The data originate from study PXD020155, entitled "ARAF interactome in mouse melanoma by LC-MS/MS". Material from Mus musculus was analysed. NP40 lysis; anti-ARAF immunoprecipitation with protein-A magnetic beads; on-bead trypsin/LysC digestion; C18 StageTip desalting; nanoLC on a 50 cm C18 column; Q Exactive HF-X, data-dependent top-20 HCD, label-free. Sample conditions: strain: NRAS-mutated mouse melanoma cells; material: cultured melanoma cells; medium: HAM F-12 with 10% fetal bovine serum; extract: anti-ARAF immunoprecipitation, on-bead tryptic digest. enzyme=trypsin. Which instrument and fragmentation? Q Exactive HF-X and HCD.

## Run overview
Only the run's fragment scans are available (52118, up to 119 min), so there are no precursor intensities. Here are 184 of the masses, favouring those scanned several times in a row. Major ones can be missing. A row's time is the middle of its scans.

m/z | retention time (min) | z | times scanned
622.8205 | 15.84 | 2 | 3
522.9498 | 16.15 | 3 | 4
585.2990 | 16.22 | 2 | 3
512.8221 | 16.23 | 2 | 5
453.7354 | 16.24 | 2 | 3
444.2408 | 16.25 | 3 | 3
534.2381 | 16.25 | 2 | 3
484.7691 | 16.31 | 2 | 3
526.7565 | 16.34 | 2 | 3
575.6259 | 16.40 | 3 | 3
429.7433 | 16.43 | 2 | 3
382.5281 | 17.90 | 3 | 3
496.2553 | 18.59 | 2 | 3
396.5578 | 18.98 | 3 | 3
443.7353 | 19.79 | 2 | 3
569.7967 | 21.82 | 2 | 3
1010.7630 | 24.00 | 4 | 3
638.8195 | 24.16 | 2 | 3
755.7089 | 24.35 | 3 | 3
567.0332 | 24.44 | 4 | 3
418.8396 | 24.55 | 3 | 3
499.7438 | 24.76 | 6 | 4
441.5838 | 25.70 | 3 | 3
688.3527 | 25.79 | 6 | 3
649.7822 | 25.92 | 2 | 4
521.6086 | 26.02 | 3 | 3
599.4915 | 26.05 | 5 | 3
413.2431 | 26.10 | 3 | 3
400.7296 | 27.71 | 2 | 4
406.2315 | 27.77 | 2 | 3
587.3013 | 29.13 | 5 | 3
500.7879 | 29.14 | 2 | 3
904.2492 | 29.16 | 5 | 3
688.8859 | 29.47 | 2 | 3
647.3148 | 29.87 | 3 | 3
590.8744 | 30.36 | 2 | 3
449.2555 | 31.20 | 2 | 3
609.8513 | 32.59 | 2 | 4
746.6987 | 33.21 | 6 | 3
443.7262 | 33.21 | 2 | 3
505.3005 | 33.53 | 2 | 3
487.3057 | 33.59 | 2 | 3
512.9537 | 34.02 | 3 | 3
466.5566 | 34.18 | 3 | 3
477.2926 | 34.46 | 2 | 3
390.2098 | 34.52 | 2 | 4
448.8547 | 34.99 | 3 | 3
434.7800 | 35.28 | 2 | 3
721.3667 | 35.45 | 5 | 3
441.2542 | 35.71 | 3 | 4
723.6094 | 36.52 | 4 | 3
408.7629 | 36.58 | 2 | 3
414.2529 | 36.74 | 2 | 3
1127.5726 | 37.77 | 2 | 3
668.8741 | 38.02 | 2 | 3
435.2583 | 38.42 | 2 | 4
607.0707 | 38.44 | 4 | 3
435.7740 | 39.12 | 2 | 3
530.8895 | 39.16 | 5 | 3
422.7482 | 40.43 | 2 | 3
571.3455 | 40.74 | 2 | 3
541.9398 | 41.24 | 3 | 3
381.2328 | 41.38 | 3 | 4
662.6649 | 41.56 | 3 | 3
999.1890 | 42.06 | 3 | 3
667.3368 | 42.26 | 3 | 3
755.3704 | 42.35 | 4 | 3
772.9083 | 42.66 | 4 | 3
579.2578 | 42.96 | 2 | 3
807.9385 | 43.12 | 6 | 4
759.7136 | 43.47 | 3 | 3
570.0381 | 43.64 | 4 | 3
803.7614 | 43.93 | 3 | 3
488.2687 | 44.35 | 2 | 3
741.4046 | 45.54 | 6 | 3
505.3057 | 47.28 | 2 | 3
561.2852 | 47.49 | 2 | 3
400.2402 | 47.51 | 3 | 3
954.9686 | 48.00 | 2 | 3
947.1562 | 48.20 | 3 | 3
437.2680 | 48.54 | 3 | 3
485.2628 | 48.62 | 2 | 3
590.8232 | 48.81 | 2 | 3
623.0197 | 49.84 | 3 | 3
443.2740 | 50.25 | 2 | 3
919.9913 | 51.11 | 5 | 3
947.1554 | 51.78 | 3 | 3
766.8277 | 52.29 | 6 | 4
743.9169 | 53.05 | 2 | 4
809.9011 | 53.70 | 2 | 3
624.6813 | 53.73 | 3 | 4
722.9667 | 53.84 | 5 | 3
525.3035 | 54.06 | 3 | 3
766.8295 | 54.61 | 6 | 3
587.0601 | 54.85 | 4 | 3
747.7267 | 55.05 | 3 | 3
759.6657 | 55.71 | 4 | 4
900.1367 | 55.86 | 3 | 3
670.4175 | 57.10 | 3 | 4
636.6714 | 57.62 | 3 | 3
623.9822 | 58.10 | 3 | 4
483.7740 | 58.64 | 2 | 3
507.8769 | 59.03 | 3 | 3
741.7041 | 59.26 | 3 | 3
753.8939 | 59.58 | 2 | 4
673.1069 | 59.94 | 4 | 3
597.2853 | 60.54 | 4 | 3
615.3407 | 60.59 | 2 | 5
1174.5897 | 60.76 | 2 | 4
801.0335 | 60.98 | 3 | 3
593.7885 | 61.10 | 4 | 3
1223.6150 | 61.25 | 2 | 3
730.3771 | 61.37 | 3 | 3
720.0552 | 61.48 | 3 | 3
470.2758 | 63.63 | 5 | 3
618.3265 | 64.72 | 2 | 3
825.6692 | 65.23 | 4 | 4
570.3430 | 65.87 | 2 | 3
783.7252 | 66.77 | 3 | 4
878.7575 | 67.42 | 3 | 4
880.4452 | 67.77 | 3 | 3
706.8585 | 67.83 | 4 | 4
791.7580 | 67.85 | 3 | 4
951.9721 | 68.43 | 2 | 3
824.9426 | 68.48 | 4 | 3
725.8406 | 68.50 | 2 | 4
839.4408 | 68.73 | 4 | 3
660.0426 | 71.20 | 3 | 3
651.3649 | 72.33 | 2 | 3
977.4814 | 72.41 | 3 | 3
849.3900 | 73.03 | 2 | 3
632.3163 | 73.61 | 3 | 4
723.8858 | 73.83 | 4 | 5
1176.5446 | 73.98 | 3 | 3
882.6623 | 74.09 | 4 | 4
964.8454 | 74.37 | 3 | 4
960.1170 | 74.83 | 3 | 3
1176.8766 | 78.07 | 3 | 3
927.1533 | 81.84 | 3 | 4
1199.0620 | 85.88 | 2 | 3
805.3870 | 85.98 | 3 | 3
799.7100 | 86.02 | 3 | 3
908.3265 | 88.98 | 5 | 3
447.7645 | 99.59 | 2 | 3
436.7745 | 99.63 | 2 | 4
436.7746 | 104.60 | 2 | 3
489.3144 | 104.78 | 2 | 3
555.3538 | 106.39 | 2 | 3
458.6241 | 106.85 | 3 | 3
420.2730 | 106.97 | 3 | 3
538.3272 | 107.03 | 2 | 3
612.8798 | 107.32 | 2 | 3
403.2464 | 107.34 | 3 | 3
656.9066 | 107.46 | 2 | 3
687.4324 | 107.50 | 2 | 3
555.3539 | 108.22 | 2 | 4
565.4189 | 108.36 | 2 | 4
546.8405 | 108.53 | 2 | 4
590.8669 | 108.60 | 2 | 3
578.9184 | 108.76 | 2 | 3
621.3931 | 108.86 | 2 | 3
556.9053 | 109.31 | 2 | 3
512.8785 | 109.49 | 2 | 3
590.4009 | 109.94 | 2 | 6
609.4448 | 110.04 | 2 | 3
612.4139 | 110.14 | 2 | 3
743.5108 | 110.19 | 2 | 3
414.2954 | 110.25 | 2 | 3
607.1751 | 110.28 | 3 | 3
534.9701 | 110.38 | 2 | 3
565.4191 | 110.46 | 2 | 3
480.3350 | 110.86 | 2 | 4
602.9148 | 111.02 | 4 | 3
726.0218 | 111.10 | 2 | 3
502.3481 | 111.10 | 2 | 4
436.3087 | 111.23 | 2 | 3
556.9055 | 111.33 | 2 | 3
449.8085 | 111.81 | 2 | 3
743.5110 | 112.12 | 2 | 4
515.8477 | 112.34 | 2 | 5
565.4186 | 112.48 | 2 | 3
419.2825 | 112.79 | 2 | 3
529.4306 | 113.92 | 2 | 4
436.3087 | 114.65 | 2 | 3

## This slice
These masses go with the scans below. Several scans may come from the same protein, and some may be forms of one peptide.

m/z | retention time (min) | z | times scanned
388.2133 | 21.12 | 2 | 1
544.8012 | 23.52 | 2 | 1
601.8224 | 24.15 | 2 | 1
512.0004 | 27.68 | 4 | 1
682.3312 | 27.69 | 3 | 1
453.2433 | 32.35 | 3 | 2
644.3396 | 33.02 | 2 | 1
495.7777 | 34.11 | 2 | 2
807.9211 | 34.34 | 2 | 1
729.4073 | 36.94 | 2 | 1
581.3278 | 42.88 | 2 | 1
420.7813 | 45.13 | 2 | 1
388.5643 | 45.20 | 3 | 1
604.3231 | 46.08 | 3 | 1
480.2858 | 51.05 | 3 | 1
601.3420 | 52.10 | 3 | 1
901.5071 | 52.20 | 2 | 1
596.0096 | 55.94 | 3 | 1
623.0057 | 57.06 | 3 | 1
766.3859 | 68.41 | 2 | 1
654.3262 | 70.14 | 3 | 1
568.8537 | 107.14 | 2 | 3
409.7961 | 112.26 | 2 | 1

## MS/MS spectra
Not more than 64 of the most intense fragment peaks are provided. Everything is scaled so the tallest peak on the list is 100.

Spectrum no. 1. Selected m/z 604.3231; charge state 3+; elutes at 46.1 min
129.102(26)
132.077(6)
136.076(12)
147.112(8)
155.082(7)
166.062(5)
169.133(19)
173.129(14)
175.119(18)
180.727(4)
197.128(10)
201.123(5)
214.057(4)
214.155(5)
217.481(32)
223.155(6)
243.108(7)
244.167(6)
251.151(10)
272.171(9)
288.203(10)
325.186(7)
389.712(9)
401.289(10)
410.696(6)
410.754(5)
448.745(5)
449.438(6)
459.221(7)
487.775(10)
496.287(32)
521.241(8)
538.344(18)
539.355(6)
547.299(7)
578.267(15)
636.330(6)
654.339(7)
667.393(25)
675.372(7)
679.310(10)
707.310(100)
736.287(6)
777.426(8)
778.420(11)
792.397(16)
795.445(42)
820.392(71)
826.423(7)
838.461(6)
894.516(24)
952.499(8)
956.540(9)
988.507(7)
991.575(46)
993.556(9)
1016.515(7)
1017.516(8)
Ions assigned:
mz,ion
707.310,b6
820.392,b7
991.575,y8
795.445,y6
496.287,y8++
667.393,y5
894.516,y7
169.133,int(PV-CO)
538.344,y4
175.119,y1
792.397,a7
578.267,b5
136.076,imm(Y)
778.420,y6-NH3
251.151,int(HL)
401.289,y3
679.310,a6
197.128,int(PV)
288.203,y2
487.775,y8-NH3++
389.712,y6-NH3++
521.241,b4
777.426,y6-H2O
1017.516,b9 M+1
325.186,int(PVQ)
459.221,b8++
1016.515,b9
223.155,int(HL-CO)
410.696,b7++
Ranking:
1. RSNYGELPVQEHLLR (prob. 99%)

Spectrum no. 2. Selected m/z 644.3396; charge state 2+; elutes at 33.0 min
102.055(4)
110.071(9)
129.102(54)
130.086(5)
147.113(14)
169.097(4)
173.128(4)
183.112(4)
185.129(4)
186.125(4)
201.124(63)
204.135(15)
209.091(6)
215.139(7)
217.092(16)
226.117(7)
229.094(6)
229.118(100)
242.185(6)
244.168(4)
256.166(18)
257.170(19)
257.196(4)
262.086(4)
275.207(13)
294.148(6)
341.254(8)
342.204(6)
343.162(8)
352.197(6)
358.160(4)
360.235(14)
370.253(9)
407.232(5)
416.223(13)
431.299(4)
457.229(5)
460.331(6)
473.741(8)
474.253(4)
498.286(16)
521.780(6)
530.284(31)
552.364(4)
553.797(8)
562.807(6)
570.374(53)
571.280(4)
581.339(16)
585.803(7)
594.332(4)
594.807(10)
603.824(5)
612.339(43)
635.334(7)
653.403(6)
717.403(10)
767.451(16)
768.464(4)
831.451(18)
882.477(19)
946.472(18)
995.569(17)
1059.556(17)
Ions assigned:
mz,ion
229.118,b2
201.124,a2
129.102,y1-H2O
570.374,y5
612.339,p-CH4SO++
530.284,y9++
882.477,y8-CH4SO
946.472,y8
831.451,y7
995.569,y9-CH4SO
1059.556,y9
498.286,y9-CH4SO++
767.451,y7-CH4SO
204.135,y2
360.235,y3
147.113,y1
416.223,y7++
594.807,y10++
717.403,y6
473.741,y8++
343.162,int(LDN)
635.334,p-H2O++
585.803,y10-H2O++
562.807,y10-CH4SO++
342.204,b3
130.086,y1-NH3
457.229,b4
571.280,b5
102.055,imm(E)
186.125,y2-H2O
358.160,int(ELD)
262.086,int(NM(+15.99))
Ranking:
1. VELDNM(+15.99)PLRGK (prob. 99%)

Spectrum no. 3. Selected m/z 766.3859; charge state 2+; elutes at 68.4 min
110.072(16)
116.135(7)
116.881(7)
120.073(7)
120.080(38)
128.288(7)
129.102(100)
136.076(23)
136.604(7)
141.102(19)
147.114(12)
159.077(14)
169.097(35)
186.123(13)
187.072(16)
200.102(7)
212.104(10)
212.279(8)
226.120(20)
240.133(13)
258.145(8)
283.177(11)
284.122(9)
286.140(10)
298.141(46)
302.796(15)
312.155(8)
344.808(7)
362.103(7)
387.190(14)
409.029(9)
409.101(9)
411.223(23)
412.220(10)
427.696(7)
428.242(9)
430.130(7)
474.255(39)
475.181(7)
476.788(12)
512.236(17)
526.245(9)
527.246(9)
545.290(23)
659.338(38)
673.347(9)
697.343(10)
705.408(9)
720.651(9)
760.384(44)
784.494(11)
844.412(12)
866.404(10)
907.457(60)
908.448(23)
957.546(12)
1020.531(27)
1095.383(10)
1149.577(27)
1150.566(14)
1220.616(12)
Ions assigned:
mz,ion
129.102,y1-H2O
907.457,y8
298.141,int(PAE)
760.384,y7
474.255,y4
120.080,imm(F)
659.338,y12++
1149.577,y10
1020.531,y9
411.223,int(PAEL)
545.290,y5
512.236,b5
147.114,y1
1220.616,y11
673.347,y6
284.122,int(DPA)
312.155,b3
258.145,y2-H2O
Ranking:
1. VDPAELFSQAPTEK (prob. 99%)

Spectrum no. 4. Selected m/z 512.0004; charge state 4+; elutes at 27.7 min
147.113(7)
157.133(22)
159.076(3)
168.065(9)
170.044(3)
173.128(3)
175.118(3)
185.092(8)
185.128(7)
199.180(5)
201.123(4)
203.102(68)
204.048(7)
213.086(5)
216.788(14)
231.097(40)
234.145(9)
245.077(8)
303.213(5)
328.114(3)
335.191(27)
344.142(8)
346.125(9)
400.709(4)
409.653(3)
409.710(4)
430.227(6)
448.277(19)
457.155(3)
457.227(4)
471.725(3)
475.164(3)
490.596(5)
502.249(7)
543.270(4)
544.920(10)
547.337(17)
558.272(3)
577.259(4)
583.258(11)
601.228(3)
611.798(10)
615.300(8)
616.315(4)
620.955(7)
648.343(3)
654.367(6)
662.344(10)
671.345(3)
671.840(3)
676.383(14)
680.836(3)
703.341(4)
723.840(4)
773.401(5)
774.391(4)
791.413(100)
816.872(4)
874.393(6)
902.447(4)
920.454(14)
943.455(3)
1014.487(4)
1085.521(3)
Ions assigned:
mz,ion
157.133,a2
583.258,y17+++
544.920,y16+++
662.344,y6
611.798,y12++
185.128,b2
620.955,y18+++
874.393,y17++
816.872,y16++
543.270,y11++
1014.487,y10
723.840,y14++
1085.521,y11
471.725,b9-H2O++
943.455,y9
175.118,y1
Ranking:
1. ALLDGESHHAAGSHDTALSR (prob. 99%)
Probably co-isolated: TEDEVLTSK (2+, m/z 511.26): y1 147.113, b2 231.097, y2 234.145, y3 335.191, b3 346.125, y4 448.277, b4 475.164, y6 676.383, y7 791.413, y8 920.454

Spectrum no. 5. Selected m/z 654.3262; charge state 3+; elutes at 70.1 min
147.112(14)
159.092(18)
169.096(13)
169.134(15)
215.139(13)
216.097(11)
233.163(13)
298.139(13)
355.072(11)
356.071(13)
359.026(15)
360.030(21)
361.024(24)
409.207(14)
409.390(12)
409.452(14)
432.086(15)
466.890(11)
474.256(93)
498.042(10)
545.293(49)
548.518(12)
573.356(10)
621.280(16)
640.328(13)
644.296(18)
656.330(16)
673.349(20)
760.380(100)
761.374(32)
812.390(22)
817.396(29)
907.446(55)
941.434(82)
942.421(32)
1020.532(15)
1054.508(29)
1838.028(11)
Relative to scan 3, this peptide measures about 429.20 Da heavier. The peaks in common include that scan's y1, y4, y5, y6, y7, y8 and y9. Shifted by that mass: scan 3's b5 to 941.434 (b8 here).
Ions assigned:
mz,ion
760.380,y7
474.256,y4
941.434,b8
907.446,y8
545.293,y5
1054.508,b9
812.390,b7
673.349,y6
159.092,imm(W)
644.296,b5
656.330,y6-NH3
1020.532,y9
147.112,y1
298.139,int(PAE)
169.096,int(PA)
216.097,int(SQ)
Ranking:
1. WDKVDPAELFSQAPTEK (prob. 99%)

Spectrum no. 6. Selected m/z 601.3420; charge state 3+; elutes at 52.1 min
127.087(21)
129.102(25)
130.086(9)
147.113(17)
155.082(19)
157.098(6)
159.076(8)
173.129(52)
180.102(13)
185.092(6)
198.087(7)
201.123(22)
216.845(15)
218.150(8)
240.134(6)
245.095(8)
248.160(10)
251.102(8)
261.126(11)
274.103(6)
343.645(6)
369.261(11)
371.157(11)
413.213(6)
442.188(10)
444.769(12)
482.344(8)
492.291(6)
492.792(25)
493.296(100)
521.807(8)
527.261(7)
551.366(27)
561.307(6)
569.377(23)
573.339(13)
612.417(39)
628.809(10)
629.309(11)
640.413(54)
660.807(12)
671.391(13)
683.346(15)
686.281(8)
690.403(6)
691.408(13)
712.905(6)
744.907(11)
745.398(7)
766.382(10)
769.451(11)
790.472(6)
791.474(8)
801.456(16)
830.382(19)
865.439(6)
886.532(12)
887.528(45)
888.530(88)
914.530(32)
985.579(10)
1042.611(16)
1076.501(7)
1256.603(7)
Ions assigned:
mz,ion
173.129,a2
914.530,y9
129.102,y1-H2O
201.123,b2
147.113,y1
801.456,y15++
671.391,y13++
744.907,y14++
769.451,y15-CH4SO++
130.086,y1-NH3
218.150,y2
712.905,y14-CH4SO++
Ranking:
1. TVLM(+15.99)VAEKPSLAQSIAK (prob. 90%)

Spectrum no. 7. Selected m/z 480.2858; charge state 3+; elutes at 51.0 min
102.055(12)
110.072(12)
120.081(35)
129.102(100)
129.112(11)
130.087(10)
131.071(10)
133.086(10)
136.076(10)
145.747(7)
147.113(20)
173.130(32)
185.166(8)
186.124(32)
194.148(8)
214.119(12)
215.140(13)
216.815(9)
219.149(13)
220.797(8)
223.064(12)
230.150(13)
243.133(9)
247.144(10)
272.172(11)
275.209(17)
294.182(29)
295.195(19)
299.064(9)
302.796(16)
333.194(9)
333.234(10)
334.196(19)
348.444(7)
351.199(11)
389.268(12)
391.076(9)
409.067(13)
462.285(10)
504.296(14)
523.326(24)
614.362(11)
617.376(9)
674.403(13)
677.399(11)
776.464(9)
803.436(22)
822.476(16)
Ions assigned:
mz,ion
129.102,y1-H2O
120.081,imm(F)
173.130,a2
294.182,y2
523.326,y4
803.436,b7
147.113,y1
822.476,y7
504.296,b4
674.403,b6
102.055,imm(E)
130.087,y1-NH3
617.376,b5
Ranking:
1. TVRFIGELTKFK (prob. 99%)

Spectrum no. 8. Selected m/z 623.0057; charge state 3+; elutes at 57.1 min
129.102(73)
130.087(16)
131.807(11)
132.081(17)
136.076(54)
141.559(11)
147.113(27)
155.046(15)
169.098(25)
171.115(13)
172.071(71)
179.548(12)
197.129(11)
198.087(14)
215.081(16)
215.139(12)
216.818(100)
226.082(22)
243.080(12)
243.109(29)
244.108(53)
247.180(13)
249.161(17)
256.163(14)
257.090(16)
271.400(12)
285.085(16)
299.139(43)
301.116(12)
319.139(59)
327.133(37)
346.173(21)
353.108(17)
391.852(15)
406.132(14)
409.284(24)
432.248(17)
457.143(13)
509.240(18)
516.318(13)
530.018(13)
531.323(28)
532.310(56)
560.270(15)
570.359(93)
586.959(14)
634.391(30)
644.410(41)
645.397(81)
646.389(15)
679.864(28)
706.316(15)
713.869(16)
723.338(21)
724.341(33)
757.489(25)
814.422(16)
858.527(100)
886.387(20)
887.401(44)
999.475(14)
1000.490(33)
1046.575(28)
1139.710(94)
Ions assigned:
mz,ion
858.527,y7
1139.710,y10
570.359,y10++
129.102,y1-H2O
172.071,b2
644.410,y5
634.391,y12++
243.109,int(ANG)
531.323,y4
147.113,y1
757.489,y6
432.248,y3
130.087,y1-NH3
155.046,b2-NH3
301.116,b3
Ranking:
1. GNENANGAPAITLLVREK (prob. 99%)

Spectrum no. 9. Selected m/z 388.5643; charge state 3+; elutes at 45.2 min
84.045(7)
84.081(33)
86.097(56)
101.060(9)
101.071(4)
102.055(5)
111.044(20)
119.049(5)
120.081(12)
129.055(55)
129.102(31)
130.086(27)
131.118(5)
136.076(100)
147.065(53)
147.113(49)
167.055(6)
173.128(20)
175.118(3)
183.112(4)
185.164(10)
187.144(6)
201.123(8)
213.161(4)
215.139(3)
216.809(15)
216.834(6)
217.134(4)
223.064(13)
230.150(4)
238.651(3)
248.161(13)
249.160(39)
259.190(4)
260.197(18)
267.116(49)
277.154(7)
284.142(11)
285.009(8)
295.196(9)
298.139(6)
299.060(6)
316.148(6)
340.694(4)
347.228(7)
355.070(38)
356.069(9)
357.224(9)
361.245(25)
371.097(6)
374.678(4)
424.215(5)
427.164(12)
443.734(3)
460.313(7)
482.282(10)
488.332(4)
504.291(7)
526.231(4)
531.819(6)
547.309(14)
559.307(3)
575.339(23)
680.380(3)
Relative to scan 7, the neutral mass is about 275.16 Da lighter. Shared peaks include scan 7's b4 and y1. Shifted by that mass: that scan's y4 to 248.161 (y2 here), y7 to 547.309 (y5 here).
Ions assigned:
mz,ion
86.097,imm(L/I)
147.113,y1
84.081,imm(K-NH3)
129.102,y1-H2O
130.086,y1-NH3
361.245,y3
173.128,a2
547.309,y5
248.161,y2
120.081,imm(F)
482.282,y8++
357.224,b3
201.123,b2
504.291,b4
84.045,imm(E-H2O)
531.819,y9++
102.055,imm(E)
183.112,b2-H2O
230.150,y2-H2O
Ranking:
1. TVRFIGELTK (prob. 99%)

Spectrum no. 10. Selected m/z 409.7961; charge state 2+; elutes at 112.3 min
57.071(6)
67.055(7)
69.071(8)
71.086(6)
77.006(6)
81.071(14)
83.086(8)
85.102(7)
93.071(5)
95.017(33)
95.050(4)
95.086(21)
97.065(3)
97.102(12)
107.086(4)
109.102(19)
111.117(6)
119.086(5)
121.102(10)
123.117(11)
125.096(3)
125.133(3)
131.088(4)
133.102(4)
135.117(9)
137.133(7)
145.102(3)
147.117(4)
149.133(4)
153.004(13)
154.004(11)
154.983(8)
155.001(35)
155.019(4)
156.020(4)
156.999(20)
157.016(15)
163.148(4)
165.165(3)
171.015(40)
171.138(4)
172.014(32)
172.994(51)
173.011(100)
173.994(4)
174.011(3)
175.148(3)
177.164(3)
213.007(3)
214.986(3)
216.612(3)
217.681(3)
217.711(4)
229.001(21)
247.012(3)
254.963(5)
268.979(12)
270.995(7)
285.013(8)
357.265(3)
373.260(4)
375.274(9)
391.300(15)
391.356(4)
Ions assigned: nothing assigned
Ranking: unassigned

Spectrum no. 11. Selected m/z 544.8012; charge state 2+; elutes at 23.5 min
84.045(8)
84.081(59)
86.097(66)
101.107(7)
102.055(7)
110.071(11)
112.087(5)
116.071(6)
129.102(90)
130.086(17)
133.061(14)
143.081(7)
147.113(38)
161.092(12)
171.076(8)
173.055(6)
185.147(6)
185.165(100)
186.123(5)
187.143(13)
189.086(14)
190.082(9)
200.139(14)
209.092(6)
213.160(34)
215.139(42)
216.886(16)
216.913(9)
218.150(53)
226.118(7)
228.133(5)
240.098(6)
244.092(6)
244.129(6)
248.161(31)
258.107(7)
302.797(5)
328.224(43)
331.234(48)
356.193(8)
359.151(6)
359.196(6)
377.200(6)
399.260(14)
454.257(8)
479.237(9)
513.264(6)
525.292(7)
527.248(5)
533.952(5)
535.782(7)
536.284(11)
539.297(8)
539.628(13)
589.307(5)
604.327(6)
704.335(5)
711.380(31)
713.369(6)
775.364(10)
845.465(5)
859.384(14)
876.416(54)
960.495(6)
Ions assigned:
mz,ion
129.102,y1-H2O
86.097,imm(L/I)
84.081,imm(K-NH3)
147.113,y1
248.161,y2
130.086,y1-NH3
536.284,p-NH3++
84.045,imm(E-H2O)
102.055,imm(E)
101.107,a1
226.118,b2-H2O
377.200,y3
604.327,y5
960.495,y8
359.196,y3-H2O
244.129,b2
845.465,y7
Ranking:
1. KDQINIETK (prob. 99%)

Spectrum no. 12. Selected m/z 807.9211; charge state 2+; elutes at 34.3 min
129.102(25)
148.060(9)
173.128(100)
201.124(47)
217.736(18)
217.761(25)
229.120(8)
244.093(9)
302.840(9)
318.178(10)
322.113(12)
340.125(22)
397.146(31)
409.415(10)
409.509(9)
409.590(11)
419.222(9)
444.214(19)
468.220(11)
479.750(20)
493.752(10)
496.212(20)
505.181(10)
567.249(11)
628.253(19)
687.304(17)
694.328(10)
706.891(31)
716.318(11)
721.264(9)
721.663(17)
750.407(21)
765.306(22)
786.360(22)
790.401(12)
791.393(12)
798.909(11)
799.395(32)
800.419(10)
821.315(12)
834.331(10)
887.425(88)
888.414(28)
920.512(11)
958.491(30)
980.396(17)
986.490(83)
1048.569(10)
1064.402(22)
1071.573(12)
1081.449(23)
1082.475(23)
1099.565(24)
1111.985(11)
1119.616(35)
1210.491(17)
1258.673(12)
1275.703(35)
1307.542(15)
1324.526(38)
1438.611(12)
Ions assigned:
mz,ion
1275.703,y12
1119.616,y10
799.395,p-NH3++
706.891,y13++
397.146,b4
129.102,y1-H2O
340.125,b3
750.407,y14++
496.212,b5
1258.673,y12-NH3
322.113,b3-H2O
567.249,b6
798.909,p-H2O++
920.512,y8
468.220,a5
1048.569,y9
318.178,y3
419.222,y4
Ranking:
1. DSHGVAQVRFVTGNK (prob. 99%)
Probably co-isolated: TVETRDGQVINETSQHHDDLE (3+, m/z 808.37): y1 148.060, b2 201.124, y5 628.253, y8 980.396, b9 986.490, y9 1081.449, b10 1099.565, y10 1210.491, y11 1324.526

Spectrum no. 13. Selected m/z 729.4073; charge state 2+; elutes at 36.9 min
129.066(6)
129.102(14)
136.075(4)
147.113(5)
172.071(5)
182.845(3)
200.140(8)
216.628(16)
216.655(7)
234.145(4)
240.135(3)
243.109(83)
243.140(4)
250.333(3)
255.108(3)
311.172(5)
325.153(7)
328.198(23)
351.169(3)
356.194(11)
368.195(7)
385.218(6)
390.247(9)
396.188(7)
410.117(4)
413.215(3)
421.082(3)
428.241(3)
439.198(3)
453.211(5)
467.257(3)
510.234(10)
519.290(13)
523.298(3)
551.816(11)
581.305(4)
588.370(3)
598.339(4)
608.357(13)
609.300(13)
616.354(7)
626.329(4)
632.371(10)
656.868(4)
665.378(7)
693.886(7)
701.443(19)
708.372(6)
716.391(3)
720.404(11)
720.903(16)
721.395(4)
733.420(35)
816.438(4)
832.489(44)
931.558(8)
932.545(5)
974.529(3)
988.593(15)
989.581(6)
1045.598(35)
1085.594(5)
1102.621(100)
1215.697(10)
Ions assigned:
mz,ion
1102.621,y11
243.109,b3
832.489,y7
1045.598,y10
733.420,y6
328.198,a4
720.903,p-H2O++ M+1
129.102,y1-H2O
519.290,y4
608.357,y12++
609.300,b8-NH3
551.816,y11++
720.404,p-H2O++
356.194,b4
510.234,b7-NH3
632.371,y5
1215.697,y12
390.247,y3
931.558,y8
396.188,b5-NH3
665.378,y13++
693.886,y14++
385.218,a5
129.066,b2
708.372,b9-NH3
1085.594,y11-NH3
147.113,y1
172.071,int(GN)
453.211,b6-NH3
234.145,y2
656.868,y13-NH3++
626.329,b8
716.391,y6-NH3
523.298,y10++
413.215,b5
Ranking:
1. AGNLGGGVVTIERSK (prob. 99%)

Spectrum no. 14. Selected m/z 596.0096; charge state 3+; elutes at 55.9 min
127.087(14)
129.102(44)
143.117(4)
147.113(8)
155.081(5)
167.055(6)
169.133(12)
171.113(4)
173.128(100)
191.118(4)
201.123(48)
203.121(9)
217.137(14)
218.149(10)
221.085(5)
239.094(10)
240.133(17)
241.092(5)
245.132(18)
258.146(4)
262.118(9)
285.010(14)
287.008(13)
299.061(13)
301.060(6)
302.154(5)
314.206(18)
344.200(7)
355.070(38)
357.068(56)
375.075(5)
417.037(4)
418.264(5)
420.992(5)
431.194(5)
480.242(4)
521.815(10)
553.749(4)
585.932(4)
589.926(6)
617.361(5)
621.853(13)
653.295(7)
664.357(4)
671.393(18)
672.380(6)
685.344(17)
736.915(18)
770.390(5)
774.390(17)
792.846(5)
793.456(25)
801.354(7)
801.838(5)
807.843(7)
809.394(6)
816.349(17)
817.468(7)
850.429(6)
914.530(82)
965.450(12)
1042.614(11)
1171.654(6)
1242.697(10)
Against scan 6, this peptide measures about 16.00 Da lighter. Shared peaks include scan 6's b2, y1, y2, y9 and y13++. Shifted by that mass, divided by the ion's charge: scan 6's y14++ to 736.915, y15++ to 793.456.
Ions assigned:
mz,ion
173.128,a2
914.530,y9
201.123,b2
129.102,y1-H2O
793.456,y15++
314.206,b3
736.915,y14++
671.393,y13++
245.132,int(LM)
240.133,int(EK-H2O)
217.137,int(LM-CO)
621.853,y12++
1042.614,y10
1242.697,y12
521.815,y10++
218.149,y2
147.113,y1
344.200,int(VLM)
817.468,y8
1171.654,y11
418.264,y4
431.194,int(MVAE)
617.361,y6
302.154,int(MVA)
143.117,int(VA-CO)
258.146,int(EK)
171.113,int(VA)
Ranking:
1. TVLMVAEKPSLAQSIAK (prob. 99%)

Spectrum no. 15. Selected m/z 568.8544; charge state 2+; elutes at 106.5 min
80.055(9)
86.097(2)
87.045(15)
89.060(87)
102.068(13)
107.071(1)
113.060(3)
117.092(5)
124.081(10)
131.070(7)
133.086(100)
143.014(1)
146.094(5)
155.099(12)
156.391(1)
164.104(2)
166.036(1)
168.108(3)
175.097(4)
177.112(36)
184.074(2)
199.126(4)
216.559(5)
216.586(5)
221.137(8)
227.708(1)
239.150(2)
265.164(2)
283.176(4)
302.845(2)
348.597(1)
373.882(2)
Ions assigned: nothing assigned
Ranking: not identified

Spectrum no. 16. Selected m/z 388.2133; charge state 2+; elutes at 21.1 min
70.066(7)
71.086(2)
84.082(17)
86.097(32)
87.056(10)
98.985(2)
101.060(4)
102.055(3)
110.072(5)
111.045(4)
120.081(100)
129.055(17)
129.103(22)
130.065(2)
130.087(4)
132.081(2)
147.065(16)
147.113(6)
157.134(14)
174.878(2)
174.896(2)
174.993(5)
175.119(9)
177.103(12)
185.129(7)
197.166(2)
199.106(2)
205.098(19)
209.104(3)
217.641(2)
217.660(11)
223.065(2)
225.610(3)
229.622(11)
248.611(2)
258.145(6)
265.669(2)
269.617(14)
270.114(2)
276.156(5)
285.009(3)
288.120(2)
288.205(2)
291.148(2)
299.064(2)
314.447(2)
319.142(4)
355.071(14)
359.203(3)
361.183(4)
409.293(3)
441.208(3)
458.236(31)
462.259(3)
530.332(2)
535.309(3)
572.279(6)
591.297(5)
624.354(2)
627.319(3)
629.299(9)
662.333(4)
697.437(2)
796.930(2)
Ions assigned:
mz,ion
86.097,imm(L/I)
129.103,y1-H2O
84.082,imm(K-NH3)
157.134,a2
185.129,b2
147.113,y1
258.145,y2-H2O
276.156,y2
591.297,y5
662.333,y6
130.087,y1-NH3
102.055,imm(E)
462.259,y4
Ranking:
1. LAESVEK (prob. 80%)
Probably co-isolated: FGNPGER (2+, m/z 388.69): y1 175.119, b2 205.098, b3 319.142, y3 361.183, y4 458.236, y5 572.279, y6 629.299

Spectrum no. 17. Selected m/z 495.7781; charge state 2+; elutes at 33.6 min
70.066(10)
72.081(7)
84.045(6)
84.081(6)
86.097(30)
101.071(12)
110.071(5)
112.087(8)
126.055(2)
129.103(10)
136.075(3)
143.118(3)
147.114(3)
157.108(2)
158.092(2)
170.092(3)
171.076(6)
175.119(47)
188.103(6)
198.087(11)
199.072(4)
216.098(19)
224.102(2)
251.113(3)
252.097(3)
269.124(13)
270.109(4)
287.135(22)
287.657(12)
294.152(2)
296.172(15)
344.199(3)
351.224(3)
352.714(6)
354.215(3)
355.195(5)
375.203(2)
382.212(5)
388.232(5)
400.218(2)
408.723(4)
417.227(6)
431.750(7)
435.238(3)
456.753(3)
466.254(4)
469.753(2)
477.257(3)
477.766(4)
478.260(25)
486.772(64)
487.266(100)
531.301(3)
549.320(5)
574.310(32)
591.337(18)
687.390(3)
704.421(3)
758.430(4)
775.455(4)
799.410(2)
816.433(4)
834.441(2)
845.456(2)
Ions assigned:
mz,ion
487.266,p-NH3++
486.772,p-H2O++
175.119,y1
574.310,y4-NH3
86.097,imm(L/I)
287.135,b3
216.098,b2
591.337,y4
296.172,y4++
269.124,b3-H2O
101.071,a1
287.657,y4-NH3++
198.087,b2-H2O
70.066,imm(P)
112.087,imm(R-NH3)
431.750,y7++
84.045,imm(Q-NH3)
188.103,a2
417.227,int(PYR)
352.714,y5++
382.212,b4-H2O
388.232,y6++
199.072,b2-NH3
270.109,b3-NH3
408.723,b7++
775.455,y6
758.430,y6-NH3
816.433,b7
477.257,y3-NH3
704.421,y5
136.075,imm(Y)
687.390,y5-NH3
344.199,y5-NH3++
845.456,y7-NH3
400.218,b4
157.108,y1-H2O
158.092,y1-NH3
799.410,b7-NH3
Ranking:
1. QSALPYRR (prob. 98%)

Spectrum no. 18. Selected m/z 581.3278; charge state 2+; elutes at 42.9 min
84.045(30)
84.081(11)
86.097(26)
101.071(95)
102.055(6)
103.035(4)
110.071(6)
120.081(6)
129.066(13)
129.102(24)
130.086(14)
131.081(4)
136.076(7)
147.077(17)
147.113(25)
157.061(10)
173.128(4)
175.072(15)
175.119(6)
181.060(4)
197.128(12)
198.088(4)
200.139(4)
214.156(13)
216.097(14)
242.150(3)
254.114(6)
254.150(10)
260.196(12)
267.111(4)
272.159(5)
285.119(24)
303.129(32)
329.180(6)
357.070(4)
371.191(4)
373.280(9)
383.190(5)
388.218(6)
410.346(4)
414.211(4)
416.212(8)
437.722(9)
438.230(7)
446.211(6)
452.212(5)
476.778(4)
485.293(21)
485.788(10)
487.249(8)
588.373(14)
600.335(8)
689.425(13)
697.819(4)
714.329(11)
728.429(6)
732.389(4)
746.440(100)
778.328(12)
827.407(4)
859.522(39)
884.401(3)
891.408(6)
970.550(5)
Ions assigned:
mz,ion
746.440,y7
101.071,imm(Q)
859.522,y8
303.129,b3
84.045,imm(Q-NH3)
86.097,imm(L/I)
147.113,y1
285.119,b3-H2O
129.102,y1-H2O
485.293,y9-H2O++
147.077,a2
175.072,b2
216.097,int(SQ)
588.373,y5
130.086,y1-NH3
689.425,y6
214.156,int(QI-CO)
260.196,y2
84.081,imm(K-NH3)
254.150,int(IGT-H2O)
157.061,b2-H2O
485.788,y9-NH3++
373.280,y3
416.212,b4
388.218,a4
329.180,int(SQI)
728.429,y7-H2O
970.550,y9-NH3
272.159,int(IGT)
198.088,int(SQ-H2O)
242.150,int(QI)
Ranking:
1. SSQIGTSQLLK (prob. 99%)

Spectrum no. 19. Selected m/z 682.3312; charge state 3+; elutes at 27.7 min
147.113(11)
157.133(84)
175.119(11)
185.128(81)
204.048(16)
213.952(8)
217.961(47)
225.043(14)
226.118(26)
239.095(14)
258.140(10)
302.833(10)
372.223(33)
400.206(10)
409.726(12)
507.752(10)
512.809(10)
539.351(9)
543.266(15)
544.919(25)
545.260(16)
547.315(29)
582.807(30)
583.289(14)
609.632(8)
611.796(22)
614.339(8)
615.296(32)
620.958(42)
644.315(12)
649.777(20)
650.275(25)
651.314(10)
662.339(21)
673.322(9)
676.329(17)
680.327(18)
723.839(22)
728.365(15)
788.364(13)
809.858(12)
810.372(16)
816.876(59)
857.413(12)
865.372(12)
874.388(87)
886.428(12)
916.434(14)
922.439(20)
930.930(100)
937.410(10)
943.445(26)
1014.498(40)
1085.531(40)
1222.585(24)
The same neutral mass as scan 4, at another charge and at about the same time. Recurring here: that scan's y10, y11, y11++, y12++, y14++, y16++, y17++ and y18+++.
Ions assigned:
mz,ion
930.930,y18++
874.388,y17++
157.133,a2
185.128,b2
816.876,y16++
620.958,y18+++
1085.531,y11
1014.498,y10
547.315,y5
943.445,y9
1222.585,y12
723.839,y14++
611.796,y12++
662.339,y6
680.327,y13++
676.329,p-H2O+++
543.266,y11++
788.364,y15++
886.428,y8
865.372,y17-H2O++
175.119,y1
400.206,y7++
507.752,y10++
Ranking:
1. ALLDGESHHAAGSHDTALSR (prob. 99%)

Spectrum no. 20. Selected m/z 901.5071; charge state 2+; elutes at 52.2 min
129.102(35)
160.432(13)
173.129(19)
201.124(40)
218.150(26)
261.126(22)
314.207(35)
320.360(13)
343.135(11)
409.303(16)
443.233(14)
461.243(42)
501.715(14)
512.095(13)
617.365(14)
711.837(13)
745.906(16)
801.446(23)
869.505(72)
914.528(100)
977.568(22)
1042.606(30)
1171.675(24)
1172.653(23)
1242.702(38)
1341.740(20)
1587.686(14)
The same neutral mass as scan 6, in a different charge state and at about the same time. The peaks in common include that scan's b2, y2, y9 and y15++.
Ions assigned:
mz,ion
914.528,y9
869.505,p-CH4SO++
461.243,b4
201.124,b2
1242.702,y12
129.102,y1-H2O
314.207,b3
218.150,y2
1171.675,y11
801.446,y15++
261.126,int(LM(+15.99))
173.129,a2
443.233,b4-H2O
617.365,y6
Ranking:
1. TVLM(+15.99)VAEKPSLAQSIAK (prob. 99%)

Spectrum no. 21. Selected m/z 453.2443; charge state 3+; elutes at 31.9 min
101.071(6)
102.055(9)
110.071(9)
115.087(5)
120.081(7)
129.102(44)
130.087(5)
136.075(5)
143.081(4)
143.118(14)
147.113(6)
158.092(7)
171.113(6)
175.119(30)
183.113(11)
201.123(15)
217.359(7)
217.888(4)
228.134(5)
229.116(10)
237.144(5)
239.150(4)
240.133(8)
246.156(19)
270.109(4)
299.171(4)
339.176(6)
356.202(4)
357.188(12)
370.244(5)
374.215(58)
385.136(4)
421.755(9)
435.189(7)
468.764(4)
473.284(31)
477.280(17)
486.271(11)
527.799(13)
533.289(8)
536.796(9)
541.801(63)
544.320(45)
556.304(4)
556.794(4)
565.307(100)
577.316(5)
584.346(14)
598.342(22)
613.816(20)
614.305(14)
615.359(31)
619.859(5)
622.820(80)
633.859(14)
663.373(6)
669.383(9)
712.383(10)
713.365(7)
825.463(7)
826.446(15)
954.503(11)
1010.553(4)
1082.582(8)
Ions assigned:
mz,ion
565.307,y10++
622.820,y11++
615.359,y5
175.119,y1
598.342,y5-NH3
613.816,y11-H2O++
201.123,a2
614.305,y11-NH3++
527.799,y9-H2O++
486.271,y8++
954.503,y8-NH3
229.116,b2
712.383,y6-NH3
421.755,y7++
102.055,imm(E)
536.796,y9++
158.092,y1-NH3
825.463,y7-NH3
228.134,int(IN)
556.304,y10-H2O++
556.794,y10-NH3++
Ranking:
1. LDGTEINGRNIR (prob. 99%)
Probably co-isolated: KQLVAREQEIAAVQAR (4+, m/z 453.26): y2 246.156, b3 370.244, y3 374.215, y4 473.284, y5 544.320

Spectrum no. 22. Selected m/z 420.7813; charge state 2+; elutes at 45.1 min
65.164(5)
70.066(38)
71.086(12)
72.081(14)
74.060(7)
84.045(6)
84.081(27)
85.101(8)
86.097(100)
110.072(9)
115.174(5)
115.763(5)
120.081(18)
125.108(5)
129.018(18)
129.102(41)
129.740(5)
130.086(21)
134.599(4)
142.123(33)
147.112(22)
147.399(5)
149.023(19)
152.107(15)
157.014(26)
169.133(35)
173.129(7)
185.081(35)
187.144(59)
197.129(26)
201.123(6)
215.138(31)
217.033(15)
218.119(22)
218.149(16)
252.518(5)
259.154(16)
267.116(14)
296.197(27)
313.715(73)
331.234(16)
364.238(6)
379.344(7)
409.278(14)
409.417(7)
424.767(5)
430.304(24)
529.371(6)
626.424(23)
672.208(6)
Ions assigned:
mz,ion
86.097,imm(L/I)
313.715,y6++
187.144,a2
129.102,y1-H2O
70.066,imm(P)
215.138,b2
296.197,int(PVV)
84.081,imm(K-NH3)
197.129,b2-H2O
430.304,y4
626.424,y6
147.112,y1
130.086,y1-NH3
331.234,y3
218.149,y2
409.278,int(PVVL)
72.081,imm(V)
74.060,imm(T)
529.371,y5
364.238,y7++
201.123,y2-NH3
Ranking:
1. LTPVVLAK (prob. 99%)

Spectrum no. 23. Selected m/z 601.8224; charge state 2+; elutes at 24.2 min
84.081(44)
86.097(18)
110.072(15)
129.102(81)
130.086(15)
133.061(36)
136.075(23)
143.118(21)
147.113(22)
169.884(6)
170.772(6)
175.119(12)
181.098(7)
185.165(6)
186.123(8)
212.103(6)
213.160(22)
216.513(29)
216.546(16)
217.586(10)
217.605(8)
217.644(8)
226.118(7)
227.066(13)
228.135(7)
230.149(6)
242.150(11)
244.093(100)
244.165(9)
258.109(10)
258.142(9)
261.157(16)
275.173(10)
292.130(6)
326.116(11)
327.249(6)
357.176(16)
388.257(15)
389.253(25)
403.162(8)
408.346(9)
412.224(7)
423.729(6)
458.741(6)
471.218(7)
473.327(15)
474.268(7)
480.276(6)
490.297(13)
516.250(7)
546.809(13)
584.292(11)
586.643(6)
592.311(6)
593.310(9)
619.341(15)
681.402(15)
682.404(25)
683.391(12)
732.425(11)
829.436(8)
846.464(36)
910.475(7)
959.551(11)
Ions assigned:
mz,ion
244.093,b2
129.102,y1-H2O
84.081,imm(K-NH3)
846.464,y7
389.253,y3
147.113,y1
86.097,imm(L/I)
261.157,y2
357.176,b3
619.341,y5
130.086,y1-NH3
227.066,b2-NH3
490.297,y4
959.551,y8
732.425,y6
593.310,p-NH3++
829.436,y7-NH3
471.218,b4
480.276,y8++
Ranking:
1. DQINIETKNK (prob. 99%)

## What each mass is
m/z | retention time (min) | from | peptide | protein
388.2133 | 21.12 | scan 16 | LAESVEK (uncertain) | Supt16h, if the peptide is right
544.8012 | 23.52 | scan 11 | KDQINIETK | Upf2
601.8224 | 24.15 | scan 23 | DQINIETKNK | Upf2
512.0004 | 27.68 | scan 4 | ALLDGESHHAAGSHDTALSR | Sh3pxd2b
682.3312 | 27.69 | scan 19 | ALLDGESHHAAGSHDTALSR | Sh3pxd2b
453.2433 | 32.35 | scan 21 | LDGTEINGRNIR | Srsf6
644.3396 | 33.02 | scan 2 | VELDNM(+15.99)PLRGK | Nono
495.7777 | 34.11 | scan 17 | QSALPYRR | Rps13
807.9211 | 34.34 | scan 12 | DSHGVAQVRFVTGNK | Rps13
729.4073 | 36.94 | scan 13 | AGNLGGGVVTIERSK | Rpl22
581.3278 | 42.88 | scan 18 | SSQIGTSQLLK | Kansl3
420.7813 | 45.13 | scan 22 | LTPVVLAK | Dctn2
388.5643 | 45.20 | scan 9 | TVRFIGELTK | Upf2
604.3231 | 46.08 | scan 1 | RSNYGELPVQEHLLR | Specc1l
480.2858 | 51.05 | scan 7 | TVRFIGELTKFK | Upf2
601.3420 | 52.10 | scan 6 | TVLM(+15.99)VAEKPSLAQSIAK | Top3b
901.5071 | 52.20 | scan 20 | TVLM(+15.99)VAEKPSLAQSIAK | Top3b
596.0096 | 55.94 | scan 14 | TVLMVAEKPSLAQSIAK | Top3b
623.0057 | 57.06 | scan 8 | GNENANGAPAITLLVREK | Supt16h
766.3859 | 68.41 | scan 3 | VDPAELFSQAPTEK | Top3b
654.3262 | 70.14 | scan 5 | WDKVDPAELFSQAPTEK | Top3b
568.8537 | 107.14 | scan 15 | not assigned | -
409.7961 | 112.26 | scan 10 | not assigned | -

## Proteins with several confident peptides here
- Scans 3, 5, 6, 14 and 20: 3 peptides of DNA topoisomerase 3-beta-1 (Top3b, Q9Z321). These scans cover residues 3-19 and 73-89 of its 862 residues.
- Scans 7, 9, 11 and 23: 4 peptides of Regulator of nonsense transcripts 2 (Upf2, A2AT37). These scans cover residues 653-675 of its 1269 residues.
- Scans 12 and 17: 2 peptides of Small ribosomal subunit protein uS15 (Rps13, P62301). These scans cover residues 13-20 and 56-70 of its 151 residues.